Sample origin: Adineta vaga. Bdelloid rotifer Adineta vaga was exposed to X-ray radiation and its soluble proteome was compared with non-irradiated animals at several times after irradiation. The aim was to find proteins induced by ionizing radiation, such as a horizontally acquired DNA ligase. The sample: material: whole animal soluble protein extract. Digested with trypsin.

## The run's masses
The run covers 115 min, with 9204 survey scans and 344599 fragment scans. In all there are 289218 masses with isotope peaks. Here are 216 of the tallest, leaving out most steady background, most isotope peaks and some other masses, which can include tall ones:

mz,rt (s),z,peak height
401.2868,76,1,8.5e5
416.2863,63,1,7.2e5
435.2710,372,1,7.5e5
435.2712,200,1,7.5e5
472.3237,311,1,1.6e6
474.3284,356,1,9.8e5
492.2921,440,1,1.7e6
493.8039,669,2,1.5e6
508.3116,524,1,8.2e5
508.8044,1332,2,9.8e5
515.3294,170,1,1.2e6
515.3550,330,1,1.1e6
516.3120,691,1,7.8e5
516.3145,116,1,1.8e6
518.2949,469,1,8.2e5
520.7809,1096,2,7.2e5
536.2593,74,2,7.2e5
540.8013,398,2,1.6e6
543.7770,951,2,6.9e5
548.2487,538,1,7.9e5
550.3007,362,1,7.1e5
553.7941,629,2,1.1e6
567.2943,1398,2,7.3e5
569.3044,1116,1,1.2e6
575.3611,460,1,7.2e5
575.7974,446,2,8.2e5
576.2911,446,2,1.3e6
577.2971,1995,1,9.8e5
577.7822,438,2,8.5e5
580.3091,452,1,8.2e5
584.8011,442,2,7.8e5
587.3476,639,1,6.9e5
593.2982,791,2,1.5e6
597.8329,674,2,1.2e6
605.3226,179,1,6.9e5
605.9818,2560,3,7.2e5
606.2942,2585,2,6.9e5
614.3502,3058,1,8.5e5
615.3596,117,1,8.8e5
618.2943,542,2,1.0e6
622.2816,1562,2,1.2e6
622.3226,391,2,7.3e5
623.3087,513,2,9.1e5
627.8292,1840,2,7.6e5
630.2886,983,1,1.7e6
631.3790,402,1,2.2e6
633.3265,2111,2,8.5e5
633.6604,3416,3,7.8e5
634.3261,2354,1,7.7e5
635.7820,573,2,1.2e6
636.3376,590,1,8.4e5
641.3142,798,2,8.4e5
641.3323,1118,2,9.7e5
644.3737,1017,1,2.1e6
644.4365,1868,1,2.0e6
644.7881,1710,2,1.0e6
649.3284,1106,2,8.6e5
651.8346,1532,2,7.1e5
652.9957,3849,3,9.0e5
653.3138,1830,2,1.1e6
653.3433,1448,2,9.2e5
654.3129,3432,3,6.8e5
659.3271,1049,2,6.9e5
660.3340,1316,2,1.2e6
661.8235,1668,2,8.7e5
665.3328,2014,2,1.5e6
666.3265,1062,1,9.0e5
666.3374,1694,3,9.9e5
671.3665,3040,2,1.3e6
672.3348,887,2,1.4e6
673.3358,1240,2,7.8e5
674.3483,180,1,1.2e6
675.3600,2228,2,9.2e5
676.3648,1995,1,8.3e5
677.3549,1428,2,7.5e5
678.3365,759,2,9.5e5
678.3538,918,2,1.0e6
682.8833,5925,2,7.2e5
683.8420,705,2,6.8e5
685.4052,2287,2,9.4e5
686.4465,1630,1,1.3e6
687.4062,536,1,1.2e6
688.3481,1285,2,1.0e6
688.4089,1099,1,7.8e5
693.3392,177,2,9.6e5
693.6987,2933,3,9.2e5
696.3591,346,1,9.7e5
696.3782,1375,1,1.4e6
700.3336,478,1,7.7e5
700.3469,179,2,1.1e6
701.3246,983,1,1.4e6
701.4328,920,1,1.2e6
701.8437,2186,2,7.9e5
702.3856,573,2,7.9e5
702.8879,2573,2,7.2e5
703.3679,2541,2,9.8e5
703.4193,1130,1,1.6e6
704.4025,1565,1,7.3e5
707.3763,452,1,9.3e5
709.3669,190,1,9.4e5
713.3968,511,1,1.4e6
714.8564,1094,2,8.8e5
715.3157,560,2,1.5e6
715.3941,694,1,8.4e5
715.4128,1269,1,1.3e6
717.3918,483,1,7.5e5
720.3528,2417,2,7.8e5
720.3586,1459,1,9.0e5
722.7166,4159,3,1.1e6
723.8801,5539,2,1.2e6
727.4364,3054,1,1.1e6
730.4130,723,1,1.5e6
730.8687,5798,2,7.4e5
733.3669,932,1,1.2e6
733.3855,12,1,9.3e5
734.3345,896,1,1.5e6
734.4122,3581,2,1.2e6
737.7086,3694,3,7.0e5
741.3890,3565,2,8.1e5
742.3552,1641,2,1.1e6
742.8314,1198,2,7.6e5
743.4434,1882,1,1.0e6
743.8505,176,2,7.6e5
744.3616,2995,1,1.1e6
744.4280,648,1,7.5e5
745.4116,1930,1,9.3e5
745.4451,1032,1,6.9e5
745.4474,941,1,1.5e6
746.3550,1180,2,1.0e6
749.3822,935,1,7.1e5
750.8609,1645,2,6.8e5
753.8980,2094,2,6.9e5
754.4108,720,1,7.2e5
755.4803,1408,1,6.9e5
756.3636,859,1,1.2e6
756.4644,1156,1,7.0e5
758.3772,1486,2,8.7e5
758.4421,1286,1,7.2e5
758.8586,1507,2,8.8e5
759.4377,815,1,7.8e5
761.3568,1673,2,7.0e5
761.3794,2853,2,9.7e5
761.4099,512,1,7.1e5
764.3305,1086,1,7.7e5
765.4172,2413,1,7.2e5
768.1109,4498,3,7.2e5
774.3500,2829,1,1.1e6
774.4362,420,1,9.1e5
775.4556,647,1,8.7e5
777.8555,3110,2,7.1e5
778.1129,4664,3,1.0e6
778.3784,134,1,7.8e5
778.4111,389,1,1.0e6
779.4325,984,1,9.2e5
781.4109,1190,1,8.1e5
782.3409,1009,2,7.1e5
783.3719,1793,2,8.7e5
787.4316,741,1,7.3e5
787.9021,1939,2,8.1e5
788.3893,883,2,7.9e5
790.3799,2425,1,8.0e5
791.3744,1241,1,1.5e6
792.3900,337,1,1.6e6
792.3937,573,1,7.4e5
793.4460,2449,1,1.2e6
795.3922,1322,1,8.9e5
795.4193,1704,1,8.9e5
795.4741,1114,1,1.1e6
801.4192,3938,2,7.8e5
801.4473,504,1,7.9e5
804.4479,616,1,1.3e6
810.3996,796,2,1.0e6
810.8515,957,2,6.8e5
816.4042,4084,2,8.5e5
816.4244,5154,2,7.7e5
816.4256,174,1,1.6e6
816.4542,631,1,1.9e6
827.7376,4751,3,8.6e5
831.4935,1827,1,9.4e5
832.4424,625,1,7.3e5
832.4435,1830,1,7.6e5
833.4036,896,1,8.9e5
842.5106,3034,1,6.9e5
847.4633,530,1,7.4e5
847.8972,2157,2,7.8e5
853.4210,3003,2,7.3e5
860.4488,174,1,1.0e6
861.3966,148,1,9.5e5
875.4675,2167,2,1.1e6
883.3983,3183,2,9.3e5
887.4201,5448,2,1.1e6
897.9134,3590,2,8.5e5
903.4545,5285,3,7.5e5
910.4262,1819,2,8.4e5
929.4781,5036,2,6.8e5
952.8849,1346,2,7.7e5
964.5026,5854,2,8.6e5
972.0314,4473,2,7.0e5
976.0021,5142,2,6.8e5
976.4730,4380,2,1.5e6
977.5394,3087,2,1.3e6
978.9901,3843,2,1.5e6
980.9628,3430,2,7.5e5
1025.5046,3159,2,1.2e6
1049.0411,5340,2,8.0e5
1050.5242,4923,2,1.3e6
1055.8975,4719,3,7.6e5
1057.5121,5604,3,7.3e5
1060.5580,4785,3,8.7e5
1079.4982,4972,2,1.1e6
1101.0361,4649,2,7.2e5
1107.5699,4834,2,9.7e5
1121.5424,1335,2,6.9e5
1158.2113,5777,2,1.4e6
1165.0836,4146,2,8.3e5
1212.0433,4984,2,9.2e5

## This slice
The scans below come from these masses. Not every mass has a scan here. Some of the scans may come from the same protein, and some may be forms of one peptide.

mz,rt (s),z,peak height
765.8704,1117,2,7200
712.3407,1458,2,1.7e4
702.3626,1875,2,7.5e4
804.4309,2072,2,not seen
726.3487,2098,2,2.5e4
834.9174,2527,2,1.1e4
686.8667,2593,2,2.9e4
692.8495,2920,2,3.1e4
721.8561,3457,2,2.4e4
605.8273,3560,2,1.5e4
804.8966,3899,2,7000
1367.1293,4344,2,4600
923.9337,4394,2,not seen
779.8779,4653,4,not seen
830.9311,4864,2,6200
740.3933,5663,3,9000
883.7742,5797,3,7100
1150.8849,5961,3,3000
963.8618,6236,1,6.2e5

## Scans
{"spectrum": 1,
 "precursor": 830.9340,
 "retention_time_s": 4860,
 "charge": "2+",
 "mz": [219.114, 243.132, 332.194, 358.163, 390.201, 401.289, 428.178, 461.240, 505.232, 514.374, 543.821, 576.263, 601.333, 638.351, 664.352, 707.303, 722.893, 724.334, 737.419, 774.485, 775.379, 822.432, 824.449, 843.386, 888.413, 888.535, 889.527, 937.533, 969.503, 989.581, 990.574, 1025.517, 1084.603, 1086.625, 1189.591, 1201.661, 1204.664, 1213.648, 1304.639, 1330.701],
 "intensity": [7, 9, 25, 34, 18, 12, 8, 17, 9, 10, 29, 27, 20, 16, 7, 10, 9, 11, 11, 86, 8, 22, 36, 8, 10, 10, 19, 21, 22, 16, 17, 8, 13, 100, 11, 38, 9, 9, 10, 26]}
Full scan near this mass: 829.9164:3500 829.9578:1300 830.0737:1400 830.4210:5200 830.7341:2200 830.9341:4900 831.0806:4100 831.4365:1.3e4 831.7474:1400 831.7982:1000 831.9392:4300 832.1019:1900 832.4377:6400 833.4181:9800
Proposed sequence: GYLNEFISVYTLNK
Probability: 0.99
Protein: a variant or close relative of DNA-directed RNA polymerase subunit beta (KXQ929_LOCUS1482, A0A818KS88, Adineta steineri)
Peak identities:
  638.351 y5
  737.419 y6
  824.449 y7
  937.533 y8
  1084.603 y9
  1213.648 y10
  664.352 y11 2+
  724.334 b6
  707.303 b6-NH3

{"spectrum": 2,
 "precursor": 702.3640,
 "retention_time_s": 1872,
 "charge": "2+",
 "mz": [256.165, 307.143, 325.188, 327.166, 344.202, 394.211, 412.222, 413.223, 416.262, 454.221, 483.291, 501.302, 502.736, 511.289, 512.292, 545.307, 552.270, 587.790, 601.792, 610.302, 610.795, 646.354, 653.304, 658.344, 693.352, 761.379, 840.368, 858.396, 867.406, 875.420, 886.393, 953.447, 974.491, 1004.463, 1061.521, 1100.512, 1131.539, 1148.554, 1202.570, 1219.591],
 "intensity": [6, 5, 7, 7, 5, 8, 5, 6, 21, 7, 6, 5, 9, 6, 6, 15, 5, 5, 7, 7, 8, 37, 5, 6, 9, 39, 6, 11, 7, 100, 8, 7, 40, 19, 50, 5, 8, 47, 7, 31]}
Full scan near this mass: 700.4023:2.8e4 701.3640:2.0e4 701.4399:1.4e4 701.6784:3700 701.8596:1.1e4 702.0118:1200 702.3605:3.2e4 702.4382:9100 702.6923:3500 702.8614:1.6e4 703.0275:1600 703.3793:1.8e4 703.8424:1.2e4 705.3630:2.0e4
Proposed sequence: ALASSVNDTELQR
Probability: 0.99
Protein: Uncharacterized protein (BJG266_LOCUS11103, A0A815RV06, Adineta steineri)
Peak identities:
  416.262 y3
  545.307 y4
  646.354 y5
  761.379 y6
  875.420 y7
  974.491 y8
  1061.521 y9
  1148.554 y10
  1219.591 y11
  610.302 y11 2+
  256.165 b3
  858.396 y7-NH3
  1131.539 y10-NH3
  1202.570 y11-NH3
  601.792 y11-NH3 2+
  325.188 b4-H2O
  412.222 b5-H2O
  511.289 b6-H2O
  693.352 precursor-H2O 2+

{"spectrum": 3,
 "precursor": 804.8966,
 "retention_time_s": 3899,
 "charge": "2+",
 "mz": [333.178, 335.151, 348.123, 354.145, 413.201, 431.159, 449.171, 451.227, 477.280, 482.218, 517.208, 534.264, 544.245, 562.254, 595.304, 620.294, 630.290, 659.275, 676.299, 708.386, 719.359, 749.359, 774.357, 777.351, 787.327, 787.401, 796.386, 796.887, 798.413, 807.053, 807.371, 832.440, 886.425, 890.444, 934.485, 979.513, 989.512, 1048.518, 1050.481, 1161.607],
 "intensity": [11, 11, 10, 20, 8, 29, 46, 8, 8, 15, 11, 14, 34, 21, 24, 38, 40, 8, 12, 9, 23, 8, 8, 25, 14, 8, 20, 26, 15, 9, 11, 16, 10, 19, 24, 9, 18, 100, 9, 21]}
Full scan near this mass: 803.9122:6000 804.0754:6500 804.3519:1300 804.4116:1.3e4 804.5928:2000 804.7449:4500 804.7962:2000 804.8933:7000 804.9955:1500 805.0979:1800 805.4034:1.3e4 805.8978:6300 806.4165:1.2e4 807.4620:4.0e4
Proposed sequence: QQD[-18.0106]YLFIVGTEEGK
Probability: 0.85
Protein: Uncharacterized protein (EDS130_LOCUS40085, A0A815Q977, Adineta ricciae)
Peak identities:
  333.178 y3
  620.294 y6
  719.359 y7
  832.440 y8
  979.513 y9
  354.145 b3
  517.208 b4
  630.290 b5
  890.444 b7
  989.512 b8
  796.386 precursor-NH3 2+
  796.887 precursor-NH3 2+ iso1

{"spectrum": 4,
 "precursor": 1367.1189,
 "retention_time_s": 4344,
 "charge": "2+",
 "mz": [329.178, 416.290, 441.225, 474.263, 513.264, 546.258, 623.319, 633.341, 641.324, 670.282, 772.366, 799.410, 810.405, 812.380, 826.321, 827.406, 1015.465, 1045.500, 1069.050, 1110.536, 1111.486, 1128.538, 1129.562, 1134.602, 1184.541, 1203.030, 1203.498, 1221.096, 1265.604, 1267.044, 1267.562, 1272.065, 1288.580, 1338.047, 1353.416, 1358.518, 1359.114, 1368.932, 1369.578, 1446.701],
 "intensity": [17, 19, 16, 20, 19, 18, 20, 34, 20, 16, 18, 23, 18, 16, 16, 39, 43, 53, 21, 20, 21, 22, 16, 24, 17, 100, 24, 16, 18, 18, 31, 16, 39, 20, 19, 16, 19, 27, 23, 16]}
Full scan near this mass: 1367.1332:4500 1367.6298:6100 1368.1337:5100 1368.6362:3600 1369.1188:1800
Proposed sequence: SLQPSQWGMLC[+57.0215]PSDTPEGEGC[+57.0215]GLVK
Probability: 0.90
Protein: DNA-directed RNA polymerase subunit beta (KXQ929_LOCUS1482, A0A818KS88, Adineta steineri)
Peak identities:
  416.290 y4
  633.341 y6
  1045.500 y10
  1203.030 y22 2+
  1267.044 y23 2+
  329.178 b3
  513.264 b5
  641.324 b6
  827.406 b7
  1015.465 b9
  1128.538 b10
  1288.580 b11
  623.319 b6-H2O
  1110.536 b10-H2O
  799.410 a7

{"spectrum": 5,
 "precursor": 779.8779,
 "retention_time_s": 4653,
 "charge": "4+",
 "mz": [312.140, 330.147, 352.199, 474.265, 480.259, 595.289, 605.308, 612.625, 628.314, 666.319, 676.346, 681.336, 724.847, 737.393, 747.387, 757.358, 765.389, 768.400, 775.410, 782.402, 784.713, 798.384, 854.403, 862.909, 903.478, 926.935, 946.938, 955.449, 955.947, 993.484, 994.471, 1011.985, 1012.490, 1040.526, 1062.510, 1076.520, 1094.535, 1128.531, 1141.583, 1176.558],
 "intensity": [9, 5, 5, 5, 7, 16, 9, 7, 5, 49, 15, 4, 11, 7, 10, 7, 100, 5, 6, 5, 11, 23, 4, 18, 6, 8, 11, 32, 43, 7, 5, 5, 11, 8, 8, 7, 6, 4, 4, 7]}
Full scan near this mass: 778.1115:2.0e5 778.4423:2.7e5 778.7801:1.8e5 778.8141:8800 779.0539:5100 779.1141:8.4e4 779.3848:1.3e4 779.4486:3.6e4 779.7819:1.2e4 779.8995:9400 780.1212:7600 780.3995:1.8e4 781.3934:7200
Proposed sequence: THLQDAVPMTLGQEFSGYTHQVAMGIER
Probability: 0.75
Peak identities:
  474.265 y4
  605.308 y5
  676.346 y6
  775.410 y7
  903.478 y8
  1040.526 y9
  1141.583 y10
  681.336 y12 2+
  724.847 y13 2+
  798.384 y14 2+
  862.909 y15 2+
  926.935 y16 2+
  955.449 y17 2+
  1011.985 y18 2+
  1062.510 y19 2+
  1176.558 y21 2+
  784.713 y21 3+
  352.199 b3
  480.259 b4
  595.289 b5
  666.319 b6
  765.389 b7
  993.484 b9
  1094.535 b10
  854.403 y15-NH3 2+
  946.938 y17-NH3 2+
  747.387 b7-H2O
  1076.520 b10-H2O
  737.393 a7
  312.140 internal PMT-H2O
  330.147 internal PMT
  628.314 internal PMTLGQ
  955.947 y17 2+ iso1
  1012.490 y18 2+ iso1

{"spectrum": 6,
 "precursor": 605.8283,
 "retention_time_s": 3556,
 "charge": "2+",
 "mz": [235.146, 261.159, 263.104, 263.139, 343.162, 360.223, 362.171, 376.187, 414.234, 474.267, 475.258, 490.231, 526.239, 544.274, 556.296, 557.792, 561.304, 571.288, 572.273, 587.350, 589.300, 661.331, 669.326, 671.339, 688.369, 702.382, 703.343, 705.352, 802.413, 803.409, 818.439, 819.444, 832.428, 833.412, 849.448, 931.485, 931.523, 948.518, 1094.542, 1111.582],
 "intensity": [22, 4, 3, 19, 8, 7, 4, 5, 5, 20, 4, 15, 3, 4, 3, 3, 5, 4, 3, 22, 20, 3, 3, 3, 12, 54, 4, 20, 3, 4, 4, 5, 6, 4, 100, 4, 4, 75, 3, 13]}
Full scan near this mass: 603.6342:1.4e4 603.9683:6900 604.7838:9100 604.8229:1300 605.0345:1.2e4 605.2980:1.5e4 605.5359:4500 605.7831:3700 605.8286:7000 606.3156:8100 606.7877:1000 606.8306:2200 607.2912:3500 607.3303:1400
Proposed sequence: VYVFDLNVNK
Probability: 0.99
Protein: Uncharacterized protein (EDS130_LOCUS40085, A0A815Q977, Adineta ricciae)
Peak identities:
  261.159 y2
  360.223 y3
  474.267 y4
  587.350 y5
  702.382 y6
  849.448 y7
  948.518 y8
  1111.582 y9
  556.296 y9 2+
  263.139 b2
  832.428 y7-NH3
  931.485 y8-NH3
  1094.542 y9-NH3
  833.412 b7-H2O
  235.146 a2
  263.104 internal FD
  343.162 internal DLN
  362.171 internal VFD
  376.187 internal FDL
  475.258 internal VFDL
  490.231 internal FDLN

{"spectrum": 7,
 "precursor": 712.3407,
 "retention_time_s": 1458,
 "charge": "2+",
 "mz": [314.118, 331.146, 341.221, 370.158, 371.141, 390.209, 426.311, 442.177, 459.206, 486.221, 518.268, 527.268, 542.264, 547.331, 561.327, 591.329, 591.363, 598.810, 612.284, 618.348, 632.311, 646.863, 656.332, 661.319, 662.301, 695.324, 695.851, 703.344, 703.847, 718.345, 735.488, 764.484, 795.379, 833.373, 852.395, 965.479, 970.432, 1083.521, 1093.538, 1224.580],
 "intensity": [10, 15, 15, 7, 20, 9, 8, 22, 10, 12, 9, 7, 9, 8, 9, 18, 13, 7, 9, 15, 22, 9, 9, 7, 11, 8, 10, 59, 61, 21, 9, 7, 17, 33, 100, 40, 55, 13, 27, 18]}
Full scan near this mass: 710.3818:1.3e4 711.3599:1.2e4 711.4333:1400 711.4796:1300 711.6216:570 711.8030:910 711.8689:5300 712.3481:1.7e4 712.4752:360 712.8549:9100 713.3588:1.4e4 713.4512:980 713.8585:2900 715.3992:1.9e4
Proposed sequence: QAMGAIGYNQSQR
Probability: 0.99
Protein: DNA-directed RNA polymerase subunit beta (KXQ929_LOCUS1482, A0A818KS88, Adineta steineri)
Peak identities:
  390.209 y3
  518.268 y4
  632.311 y5
  795.379 y6
  852.395 y7
  965.479 y8
  1093.538 y10
  1224.580 y11
  331.146 b3
  459.206 b5
  314.118 b3-NH3
  370.158 b4-H2O
  371.141 b4-NH3
  442.177 b5-NH3
  612.284 b7-NH3

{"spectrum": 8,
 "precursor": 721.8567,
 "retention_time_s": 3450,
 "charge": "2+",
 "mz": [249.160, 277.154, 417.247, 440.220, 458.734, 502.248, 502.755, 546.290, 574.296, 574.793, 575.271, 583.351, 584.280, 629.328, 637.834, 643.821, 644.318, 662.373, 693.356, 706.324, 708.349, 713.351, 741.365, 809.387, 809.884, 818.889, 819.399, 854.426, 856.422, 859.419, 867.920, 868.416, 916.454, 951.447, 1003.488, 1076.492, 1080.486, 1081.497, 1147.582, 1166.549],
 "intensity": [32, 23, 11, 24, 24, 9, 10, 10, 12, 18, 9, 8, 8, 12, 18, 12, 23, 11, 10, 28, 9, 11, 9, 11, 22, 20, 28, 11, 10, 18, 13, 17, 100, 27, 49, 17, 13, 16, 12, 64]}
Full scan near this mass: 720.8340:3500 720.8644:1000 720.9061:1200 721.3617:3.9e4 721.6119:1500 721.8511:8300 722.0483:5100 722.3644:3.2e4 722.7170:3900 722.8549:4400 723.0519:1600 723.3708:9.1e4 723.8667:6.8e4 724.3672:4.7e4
Proposed sequence: YIYSPIC[+57.0215]EIER
Probability: 0.65
Not ruled out: YIYSPIC[+57.0215]ELER 0.30
Leucine and isoleucine cannot be told apart here.
Protein: Uncharacterized protein (BJG266_LOCUS11103, A0A815RV06, Adineta steineri)
Peak identities for the leading candidate:
  417.247 y3
  546.290 y4
  706.324 y5
  819.399 y6
  916.454 y7
  458.734 y7 2+
  1003.488 y8
  502.248 y8 2+
  1166.549 y9
  277.154 b2
  440.220 b3
  575.271 y9-NH3 2+
  249.160 a2
  713.351 precursor-NH3 2+

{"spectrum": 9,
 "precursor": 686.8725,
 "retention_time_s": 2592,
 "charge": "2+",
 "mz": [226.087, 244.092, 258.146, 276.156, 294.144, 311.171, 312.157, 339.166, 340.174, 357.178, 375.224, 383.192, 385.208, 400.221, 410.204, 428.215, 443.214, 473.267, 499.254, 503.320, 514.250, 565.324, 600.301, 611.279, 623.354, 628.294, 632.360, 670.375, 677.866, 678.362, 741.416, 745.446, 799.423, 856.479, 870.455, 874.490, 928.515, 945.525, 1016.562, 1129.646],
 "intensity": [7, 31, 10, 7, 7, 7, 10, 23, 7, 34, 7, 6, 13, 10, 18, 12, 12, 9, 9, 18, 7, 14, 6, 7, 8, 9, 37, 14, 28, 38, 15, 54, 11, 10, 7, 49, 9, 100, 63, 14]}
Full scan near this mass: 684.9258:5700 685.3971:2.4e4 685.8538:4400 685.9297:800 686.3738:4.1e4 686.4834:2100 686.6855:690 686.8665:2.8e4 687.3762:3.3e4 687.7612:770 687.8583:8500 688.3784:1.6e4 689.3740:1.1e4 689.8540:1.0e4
Proposed sequence: ENLAAEIEKVEK
Probability: 0.99
Protein: Uncharacterized protein (BJG266_LOCUS11103, A0A815RV06, Adineta steineri)
Peak identities:
  276.156 y2
  375.224 y3
  503.320 y4
  632.360 y5
  745.446 y6
  874.490 y7
  945.525 y8
  473.267 y8 2+
  1016.562 y9
  1129.646 y10
  565.324 y10 2+
  244.092 b2
  357.178 b3
  428.215 b4
  499.254 b5
  628.294 b6
  258.146 y2-H2O
  856.479 y7-H2O
  339.166 b3-H2O
  410.204 b4-H2O
  400.221 a4
  600.301 a6
  677.866 precursor-H2O 2+
  678.362 precursor-NH3 2+
  385.208 internal LAAE
  443.214 internal AEIE

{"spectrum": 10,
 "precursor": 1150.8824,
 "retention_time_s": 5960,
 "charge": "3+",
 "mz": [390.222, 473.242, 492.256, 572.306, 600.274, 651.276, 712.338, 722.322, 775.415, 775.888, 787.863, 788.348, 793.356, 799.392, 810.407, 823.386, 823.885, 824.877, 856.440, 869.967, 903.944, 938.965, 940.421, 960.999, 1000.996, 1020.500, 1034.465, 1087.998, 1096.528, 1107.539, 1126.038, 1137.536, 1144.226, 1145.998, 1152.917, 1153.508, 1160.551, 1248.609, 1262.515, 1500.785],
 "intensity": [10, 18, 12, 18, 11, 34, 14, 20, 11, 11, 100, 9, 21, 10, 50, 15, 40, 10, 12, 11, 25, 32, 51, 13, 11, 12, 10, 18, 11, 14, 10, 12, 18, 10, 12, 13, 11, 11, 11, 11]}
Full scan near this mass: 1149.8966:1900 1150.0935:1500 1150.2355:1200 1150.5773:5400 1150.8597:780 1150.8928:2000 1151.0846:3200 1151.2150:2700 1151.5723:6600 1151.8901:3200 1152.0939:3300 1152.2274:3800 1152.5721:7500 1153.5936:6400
Proposed sequence: DPLFVYDLGSAVGDVAWAPYSSTVFAAC[+57.0215]TADGK
Probability: 0.90
Protein: Uncharacterized protein (EDS130_LOCUS40085, A0A815Q977, Adineta ricciae)
Peak identities:
  651.276 y6
  722.322 y7
  793.356 y8
  940.421 y9
  787.863 y15 2+
  823.386 y16 2+
  473.242 b4
  572.306 b5
  1020.500 b9
  1107.539 b10
  1160.551 b11-H2O

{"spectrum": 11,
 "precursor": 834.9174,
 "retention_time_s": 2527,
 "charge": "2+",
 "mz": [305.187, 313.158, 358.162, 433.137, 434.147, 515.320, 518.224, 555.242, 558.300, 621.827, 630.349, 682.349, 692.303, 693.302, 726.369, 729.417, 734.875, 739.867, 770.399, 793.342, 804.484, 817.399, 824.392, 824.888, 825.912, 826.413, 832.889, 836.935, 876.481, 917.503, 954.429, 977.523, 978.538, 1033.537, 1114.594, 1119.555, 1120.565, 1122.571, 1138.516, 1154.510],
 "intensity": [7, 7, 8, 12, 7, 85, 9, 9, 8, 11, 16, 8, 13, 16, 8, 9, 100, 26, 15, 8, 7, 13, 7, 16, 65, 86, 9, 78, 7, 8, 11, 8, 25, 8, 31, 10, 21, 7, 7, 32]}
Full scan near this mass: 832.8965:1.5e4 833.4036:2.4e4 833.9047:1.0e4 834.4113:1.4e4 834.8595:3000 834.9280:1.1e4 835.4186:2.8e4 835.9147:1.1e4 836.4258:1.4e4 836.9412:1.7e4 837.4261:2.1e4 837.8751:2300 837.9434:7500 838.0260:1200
Proposed sequence: EAPEQHTFVDPLSAK
Probability: 0.99
Protein: a variant or close relative of Uncharacterized protein (BJG266_LOCUS11103, A0A815RV06, Adineta steineri)
Peak identities:
  305.187 y3
  515.320 y5
  630.349 y6
  729.417 y7
  876.481 y8
  977.523 y9
  1114.594 y10
  621.827 y11 2+
  734.875 y13 2+
  770.399 y14 2+
  555.242 b5
  692.303 b6
  793.342 b7
  1154.510 b10
  726.369 y13-NH3 2+
  825.912 precursor-H2O 2+
  826.413 precursor-NH3 2+

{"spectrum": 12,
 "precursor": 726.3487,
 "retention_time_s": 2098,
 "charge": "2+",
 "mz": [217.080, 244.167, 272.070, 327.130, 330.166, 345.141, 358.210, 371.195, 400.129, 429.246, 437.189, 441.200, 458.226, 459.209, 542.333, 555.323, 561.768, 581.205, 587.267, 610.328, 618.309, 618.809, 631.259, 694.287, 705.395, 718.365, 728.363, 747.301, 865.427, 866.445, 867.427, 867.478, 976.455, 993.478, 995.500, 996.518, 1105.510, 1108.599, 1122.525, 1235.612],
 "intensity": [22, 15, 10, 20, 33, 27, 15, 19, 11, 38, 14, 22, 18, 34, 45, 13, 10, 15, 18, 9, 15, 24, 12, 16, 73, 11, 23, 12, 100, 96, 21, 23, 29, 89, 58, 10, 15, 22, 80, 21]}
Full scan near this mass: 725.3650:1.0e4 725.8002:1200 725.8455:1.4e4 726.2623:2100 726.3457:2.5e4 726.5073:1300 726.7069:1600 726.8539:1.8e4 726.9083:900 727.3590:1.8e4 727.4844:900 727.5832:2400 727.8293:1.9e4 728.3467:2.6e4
Proposed sequence: SEIEQC[+57.0215]YLANPK
Probability: 0.99
Protein: Uncharacterized protein (BJG266_LOCUS11103, A0A815RV06, Adineta steineri)
Peak identities:
  244.167 y2
  358.210 y3
  429.246 y4
  542.333 y5
  705.395 y6
  865.427 y7
  993.478 y8
  1122.525 y9
  561.768 y9 2+
  1235.612 y10
  618.309 y10 2+
  217.080 b2
  330.166 b3
  459.209 b4
  587.267 b5
  747.301 b6
  976.455 y8-NH3
  1105.510 y9-NH3
  441.200 b4-H2O
  371.195 internal IEQ
  437.189 internal C[+57.0215]YL
  581.205 internal EQC[+57.0215]Y

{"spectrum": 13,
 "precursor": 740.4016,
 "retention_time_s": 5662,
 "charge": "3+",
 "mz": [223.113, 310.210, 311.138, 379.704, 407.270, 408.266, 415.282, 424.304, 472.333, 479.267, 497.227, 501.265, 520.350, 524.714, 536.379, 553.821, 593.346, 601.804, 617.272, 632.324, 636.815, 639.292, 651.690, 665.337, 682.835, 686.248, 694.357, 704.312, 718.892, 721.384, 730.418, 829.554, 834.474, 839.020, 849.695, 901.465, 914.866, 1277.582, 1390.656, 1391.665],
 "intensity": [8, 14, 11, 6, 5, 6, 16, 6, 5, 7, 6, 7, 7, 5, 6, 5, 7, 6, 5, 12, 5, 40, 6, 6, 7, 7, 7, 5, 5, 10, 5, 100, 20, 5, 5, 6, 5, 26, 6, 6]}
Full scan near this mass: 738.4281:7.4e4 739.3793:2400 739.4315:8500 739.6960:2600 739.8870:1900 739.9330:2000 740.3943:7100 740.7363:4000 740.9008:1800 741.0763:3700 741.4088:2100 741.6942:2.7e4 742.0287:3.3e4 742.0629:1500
Proposed sequence: YFLAHNSLTDDIPIVIIFK
Probability: 0.90
Protein: DNA-directed RNA polymerase subunit beta (KXQ929_LOCUS1482, A0A818KS88, Adineta steineri)
Peak identities:
  407.270 y3
  520.350 y4
  310.210 y5 2+
  829.554 y7
  415.282 y7 2+
  311.138 b2
  632.324 b5
  1277.582 b11
  639.292 b11 2+
  1390.656 b12
  536.379 internal PIVII
  1391.665 b12 iso1

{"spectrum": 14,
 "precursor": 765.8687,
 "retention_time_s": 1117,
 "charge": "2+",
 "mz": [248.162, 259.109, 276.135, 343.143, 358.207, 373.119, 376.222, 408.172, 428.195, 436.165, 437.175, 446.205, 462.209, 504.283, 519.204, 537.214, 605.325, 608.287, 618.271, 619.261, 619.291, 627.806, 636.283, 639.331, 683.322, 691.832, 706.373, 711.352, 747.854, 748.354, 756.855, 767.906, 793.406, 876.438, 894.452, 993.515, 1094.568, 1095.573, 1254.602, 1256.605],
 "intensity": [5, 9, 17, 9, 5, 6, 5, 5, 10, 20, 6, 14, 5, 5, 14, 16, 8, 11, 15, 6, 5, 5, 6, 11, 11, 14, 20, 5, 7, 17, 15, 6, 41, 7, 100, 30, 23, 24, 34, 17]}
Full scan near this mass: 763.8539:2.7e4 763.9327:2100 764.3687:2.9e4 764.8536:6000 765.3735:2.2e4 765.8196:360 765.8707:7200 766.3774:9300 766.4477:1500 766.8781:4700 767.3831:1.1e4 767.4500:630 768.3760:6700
Proposed sequence: FQC[+57.0215]TVTSTTQQTK via the M+1 peak
Probability: 0.99
Protein: DNA-directed RNA polymerase subunit beta (KXQ929_LOCUS1482, A0A818KS88, Adineta steineri)
Peak identities:
  248.162 y2
  376.222 y3
  504.283 y4
  605.325 y5
  706.373 y6
  793.406 y7
  894.452 y8
  993.515 y9
  1094.568 y10
  1254.602 y11
  627.806 y11 2+
  691.832 y12 2+
  276.135 b2
  436.165 b3
  537.214 b4
  636.283 b5
  358.207 y3-H2O
  876.438 y8-H2O
  619.291 y11-NH3 2+
  683.322 y12-NH3 2+
  259.109 b2-NH3
  519.204 b4-H2O
  618.271 b5-H2O
  619.261 b5-NH3
  408.172 a3
  608.287 a5
  756.855 precursor-NH3 2+
  1095.573 y10 iso1

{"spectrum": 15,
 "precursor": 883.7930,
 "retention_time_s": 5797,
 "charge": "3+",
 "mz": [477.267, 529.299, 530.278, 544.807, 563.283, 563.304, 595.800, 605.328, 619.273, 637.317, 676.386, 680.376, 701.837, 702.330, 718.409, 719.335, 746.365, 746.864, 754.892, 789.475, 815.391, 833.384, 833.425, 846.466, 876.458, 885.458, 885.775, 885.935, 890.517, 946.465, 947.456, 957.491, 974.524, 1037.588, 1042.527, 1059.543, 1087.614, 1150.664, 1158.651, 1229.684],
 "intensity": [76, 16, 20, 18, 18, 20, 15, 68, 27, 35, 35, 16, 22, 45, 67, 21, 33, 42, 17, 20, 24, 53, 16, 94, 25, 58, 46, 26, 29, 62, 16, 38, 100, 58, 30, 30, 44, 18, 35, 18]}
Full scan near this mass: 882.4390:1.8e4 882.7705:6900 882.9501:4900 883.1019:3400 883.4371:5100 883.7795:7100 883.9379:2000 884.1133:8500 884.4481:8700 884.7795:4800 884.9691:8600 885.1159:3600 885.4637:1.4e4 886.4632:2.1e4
Proposed sequence: NISFENQLLMTEAALQQLQSSVGK
Probability: 0.90
Protein: Uncharacterized protein (BJG266_LOCUS11103, A0A815RV06, Adineta steineri)
Peak identities:
  477.267 y5
  605.328 y6
  718.409 y7
  846.466 y8
  974.524 y9
  1087.614 y10
  1158.651 y11
  1229.684 y12
  833.384 b7
  946.465 b8
  1059.543 b9
  957.491 y9-NH3
  1042.527 b9-NH3

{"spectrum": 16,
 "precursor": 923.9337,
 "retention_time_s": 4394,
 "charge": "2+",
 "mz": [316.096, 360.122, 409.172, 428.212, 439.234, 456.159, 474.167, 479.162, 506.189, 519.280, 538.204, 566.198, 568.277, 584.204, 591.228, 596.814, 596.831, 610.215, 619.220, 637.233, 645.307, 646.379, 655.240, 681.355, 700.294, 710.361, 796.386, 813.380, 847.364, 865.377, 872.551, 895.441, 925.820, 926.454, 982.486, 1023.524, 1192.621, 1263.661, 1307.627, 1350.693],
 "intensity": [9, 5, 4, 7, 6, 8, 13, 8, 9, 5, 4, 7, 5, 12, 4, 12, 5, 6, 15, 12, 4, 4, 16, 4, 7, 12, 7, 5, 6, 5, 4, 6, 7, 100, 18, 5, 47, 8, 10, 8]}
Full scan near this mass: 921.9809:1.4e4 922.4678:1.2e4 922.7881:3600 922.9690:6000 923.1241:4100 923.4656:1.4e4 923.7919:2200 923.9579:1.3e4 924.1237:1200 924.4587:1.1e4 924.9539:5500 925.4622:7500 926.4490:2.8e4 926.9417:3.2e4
Proposed sequence: DMSYSAPISVDIEYTR
Probability: 0.99
Protein: DNA-directed RNA polymerase subunit beta (KXQ929_LOCUS1482, A0A818KS88, Adineta steineri)
Peak identities:
  439.234 y3
  568.277 y4
  681.355 y5
  796.386 y6
  982.486 y8
  1192.621 y10
  596.814 y10 2+
  1263.661 y11
  1350.693 y12
  584.204 b5
  655.240 b6
  865.377 b8
  316.096 b3-H2O
  479.162 b4-H2O
  566.198 b5-H2O
  637.233 b6-H2O
  847.364 b8-H2O
  409.172 internal SYSA

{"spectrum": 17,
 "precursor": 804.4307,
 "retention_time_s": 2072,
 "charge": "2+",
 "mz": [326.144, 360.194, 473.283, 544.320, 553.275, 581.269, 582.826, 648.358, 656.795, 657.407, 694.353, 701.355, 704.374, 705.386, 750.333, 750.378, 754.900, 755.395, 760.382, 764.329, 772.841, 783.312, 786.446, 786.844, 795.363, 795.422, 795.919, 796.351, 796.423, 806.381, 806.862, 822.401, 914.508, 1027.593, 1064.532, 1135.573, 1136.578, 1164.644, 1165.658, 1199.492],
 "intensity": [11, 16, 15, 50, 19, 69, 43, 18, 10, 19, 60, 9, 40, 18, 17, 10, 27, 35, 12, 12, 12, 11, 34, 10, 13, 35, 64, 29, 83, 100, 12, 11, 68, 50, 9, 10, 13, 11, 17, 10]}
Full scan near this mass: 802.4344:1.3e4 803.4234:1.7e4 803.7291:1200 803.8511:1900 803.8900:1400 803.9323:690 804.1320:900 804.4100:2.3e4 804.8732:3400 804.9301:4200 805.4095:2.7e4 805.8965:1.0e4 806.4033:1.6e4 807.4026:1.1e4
Proposed sequence: VTNEHIQELALGQR
Probability: 0.99
Protein: DNA-directed RNA polymerase subunit beta (KXQ929_LOCUS1482, A0A818KS88, Adineta steineri)
Peak identities:
  360.194 y3
  473.283 y4
  544.320 y5
  657.407 y6
  786.446 y7
  914.508 y8
  1027.593 y9
  1164.644 y10
  582.826 y10 2+
  704.374 y12 2+
  754.900 y13 2+
  581.269 b5
  694.353 b6
  822.401 b7
  1064.532 b9
  1135.573 b10
  553.275 a5
  795.422 precursor-H2O 2+
  795.919 precursor-NH3 2+
  755.395 y13 2+ iso1
  796.423 precursor-NH3 2+ iso1
  1136.578 b10 iso1

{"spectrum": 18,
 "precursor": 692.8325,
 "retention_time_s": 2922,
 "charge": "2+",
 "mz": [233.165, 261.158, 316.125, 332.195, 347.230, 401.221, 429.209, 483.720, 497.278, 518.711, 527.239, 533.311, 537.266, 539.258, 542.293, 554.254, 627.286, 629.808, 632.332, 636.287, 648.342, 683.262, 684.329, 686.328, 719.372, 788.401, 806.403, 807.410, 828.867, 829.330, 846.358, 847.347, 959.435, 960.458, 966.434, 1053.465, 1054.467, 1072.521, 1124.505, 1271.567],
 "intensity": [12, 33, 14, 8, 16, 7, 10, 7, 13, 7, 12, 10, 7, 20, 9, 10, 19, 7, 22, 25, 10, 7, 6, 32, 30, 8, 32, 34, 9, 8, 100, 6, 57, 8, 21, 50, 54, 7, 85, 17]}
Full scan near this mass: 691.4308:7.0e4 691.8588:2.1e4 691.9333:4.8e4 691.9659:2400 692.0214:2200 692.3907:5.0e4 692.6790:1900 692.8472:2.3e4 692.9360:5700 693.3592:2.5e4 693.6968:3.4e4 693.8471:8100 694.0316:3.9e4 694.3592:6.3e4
Proposed sequence: IFASC[+57.0215]SADWTVK
Probability: 0.99
Protein: Uncharacterized protein (EDS130_LOCUS40085, A0A815Q977, Adineta ricciae)
Peak identities:
  347.230 y3
  533.311 y4
  648.342 y5
  719.372 y6
  806.403 y7
  966.434 y8
  483.720 y8 2+
  1053.465 y9
  527.239 y9 2+
  1124.505 y10
  1271.567 y11
  636.287 y11 2+
  261.158 b2
  332.195 b3
  788.401 y7-H2O
  627.286 y11-H2O 2+
  401.221 b4-H2O
  233.165 a2
  684.329 precursor-NH3 2+
  807.410 y7 iso1
  1054.467 y9 iso1

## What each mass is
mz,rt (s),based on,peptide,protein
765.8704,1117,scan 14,FQC[+57.0215]TVTSTTQQTK via the M+1 peak,DNA-directed RNA polymerase subunit beta (A0A818KS88)
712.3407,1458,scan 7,QAMGAIGYNQSQR,DNA-directed RNA polymerase subunit beta (A0A818KS88)
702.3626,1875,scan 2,ALASSVNDTELQR,Uncharacterized protein (A0A815RV06)
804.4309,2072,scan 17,VTNEHIQELALGQR,DNA-directed RNA polymerase subunit beta (A0A818KS88)
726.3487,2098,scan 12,SEIEQC[+57.0215]YLANPK,Uncharacterized protein (A0A815RV06)
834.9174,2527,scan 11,EAPEQHTFVDPLSAK,a variant or close relative of Uncharacterized protein (A0A815RV06)
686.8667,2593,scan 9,ENLAAEIEKVEK,Uncharacterized protein (A0A815RV06)
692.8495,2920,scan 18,IFASC[+57.0215]SADWTVK,Uncharacterized protein (A0A815Q977)
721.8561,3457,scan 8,YIYSPIC[+57.0215]EIER (I or L uncertain),Uncharacterized protein (A0A815RV06)
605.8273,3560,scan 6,VYVFDLNVNK,Uncharacterized protein (A0A815Q977)
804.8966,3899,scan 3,QQD[-18.0106]YLFIVGTEEGK,Uncharacterized protein (A0A815Q977)
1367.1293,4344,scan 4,SLQPSQWGMLC[+57.0215]PSDTPEGEGC[+57.0215]GLVK,DNA-directed RNA polymerase subunit beta (A0A818KS88)
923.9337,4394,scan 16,DMSYSAPISVDIEYTR,DNA-directed RNA polymerase subunit beta (A0A818KS88)
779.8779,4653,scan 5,THLQDAVPMTLGQEFSGYTHQVAMGIER (uncertain),-
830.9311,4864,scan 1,GYLNEFISVYTLNK,a variant or close relative of DNA-directed RNA polymerase subunit beta (A0A818KS88)
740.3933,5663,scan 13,YFLAHNSLTDDIPIVIIFK,DNA-directed RNA polymerase subunit beta (A0A818KS88)
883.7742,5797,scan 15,NISFENQLLMTEAALQQLQSSVGK,Uncharacterized protein (A0A815RV06)
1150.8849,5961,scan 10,DPLFVYDLGSAVGDVAWAPYSSTVFAAC[+57.0215]TADGK,Uncharacterized protein (A0A815Q977)
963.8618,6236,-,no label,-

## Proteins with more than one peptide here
- Scans 1, 4, 7, 13, 14, 16 and 17: 7 peptides of DNA-directed RNA polymerase subunit beta (KXQ929_LOCUS1482, A0A818KS88, Adineta steineri) or of its close relatives.
- Scans 2, 8, 9, 11, 12 and 15: 6 peptides of Uncharacterized protein (BJG266_LOCUS11103, A0A815RV06, Adineta steineri) or of its close relatives.
- Scans 3, 6, 10 and 18: 4 peptides of Uncharacterized protein (EDS130_LOCUS40085, A0A815Q977, Adineta ricciae). These scans cover residues 1108-1121, 1156-1167 and 1175-1217 of its 1308 residues.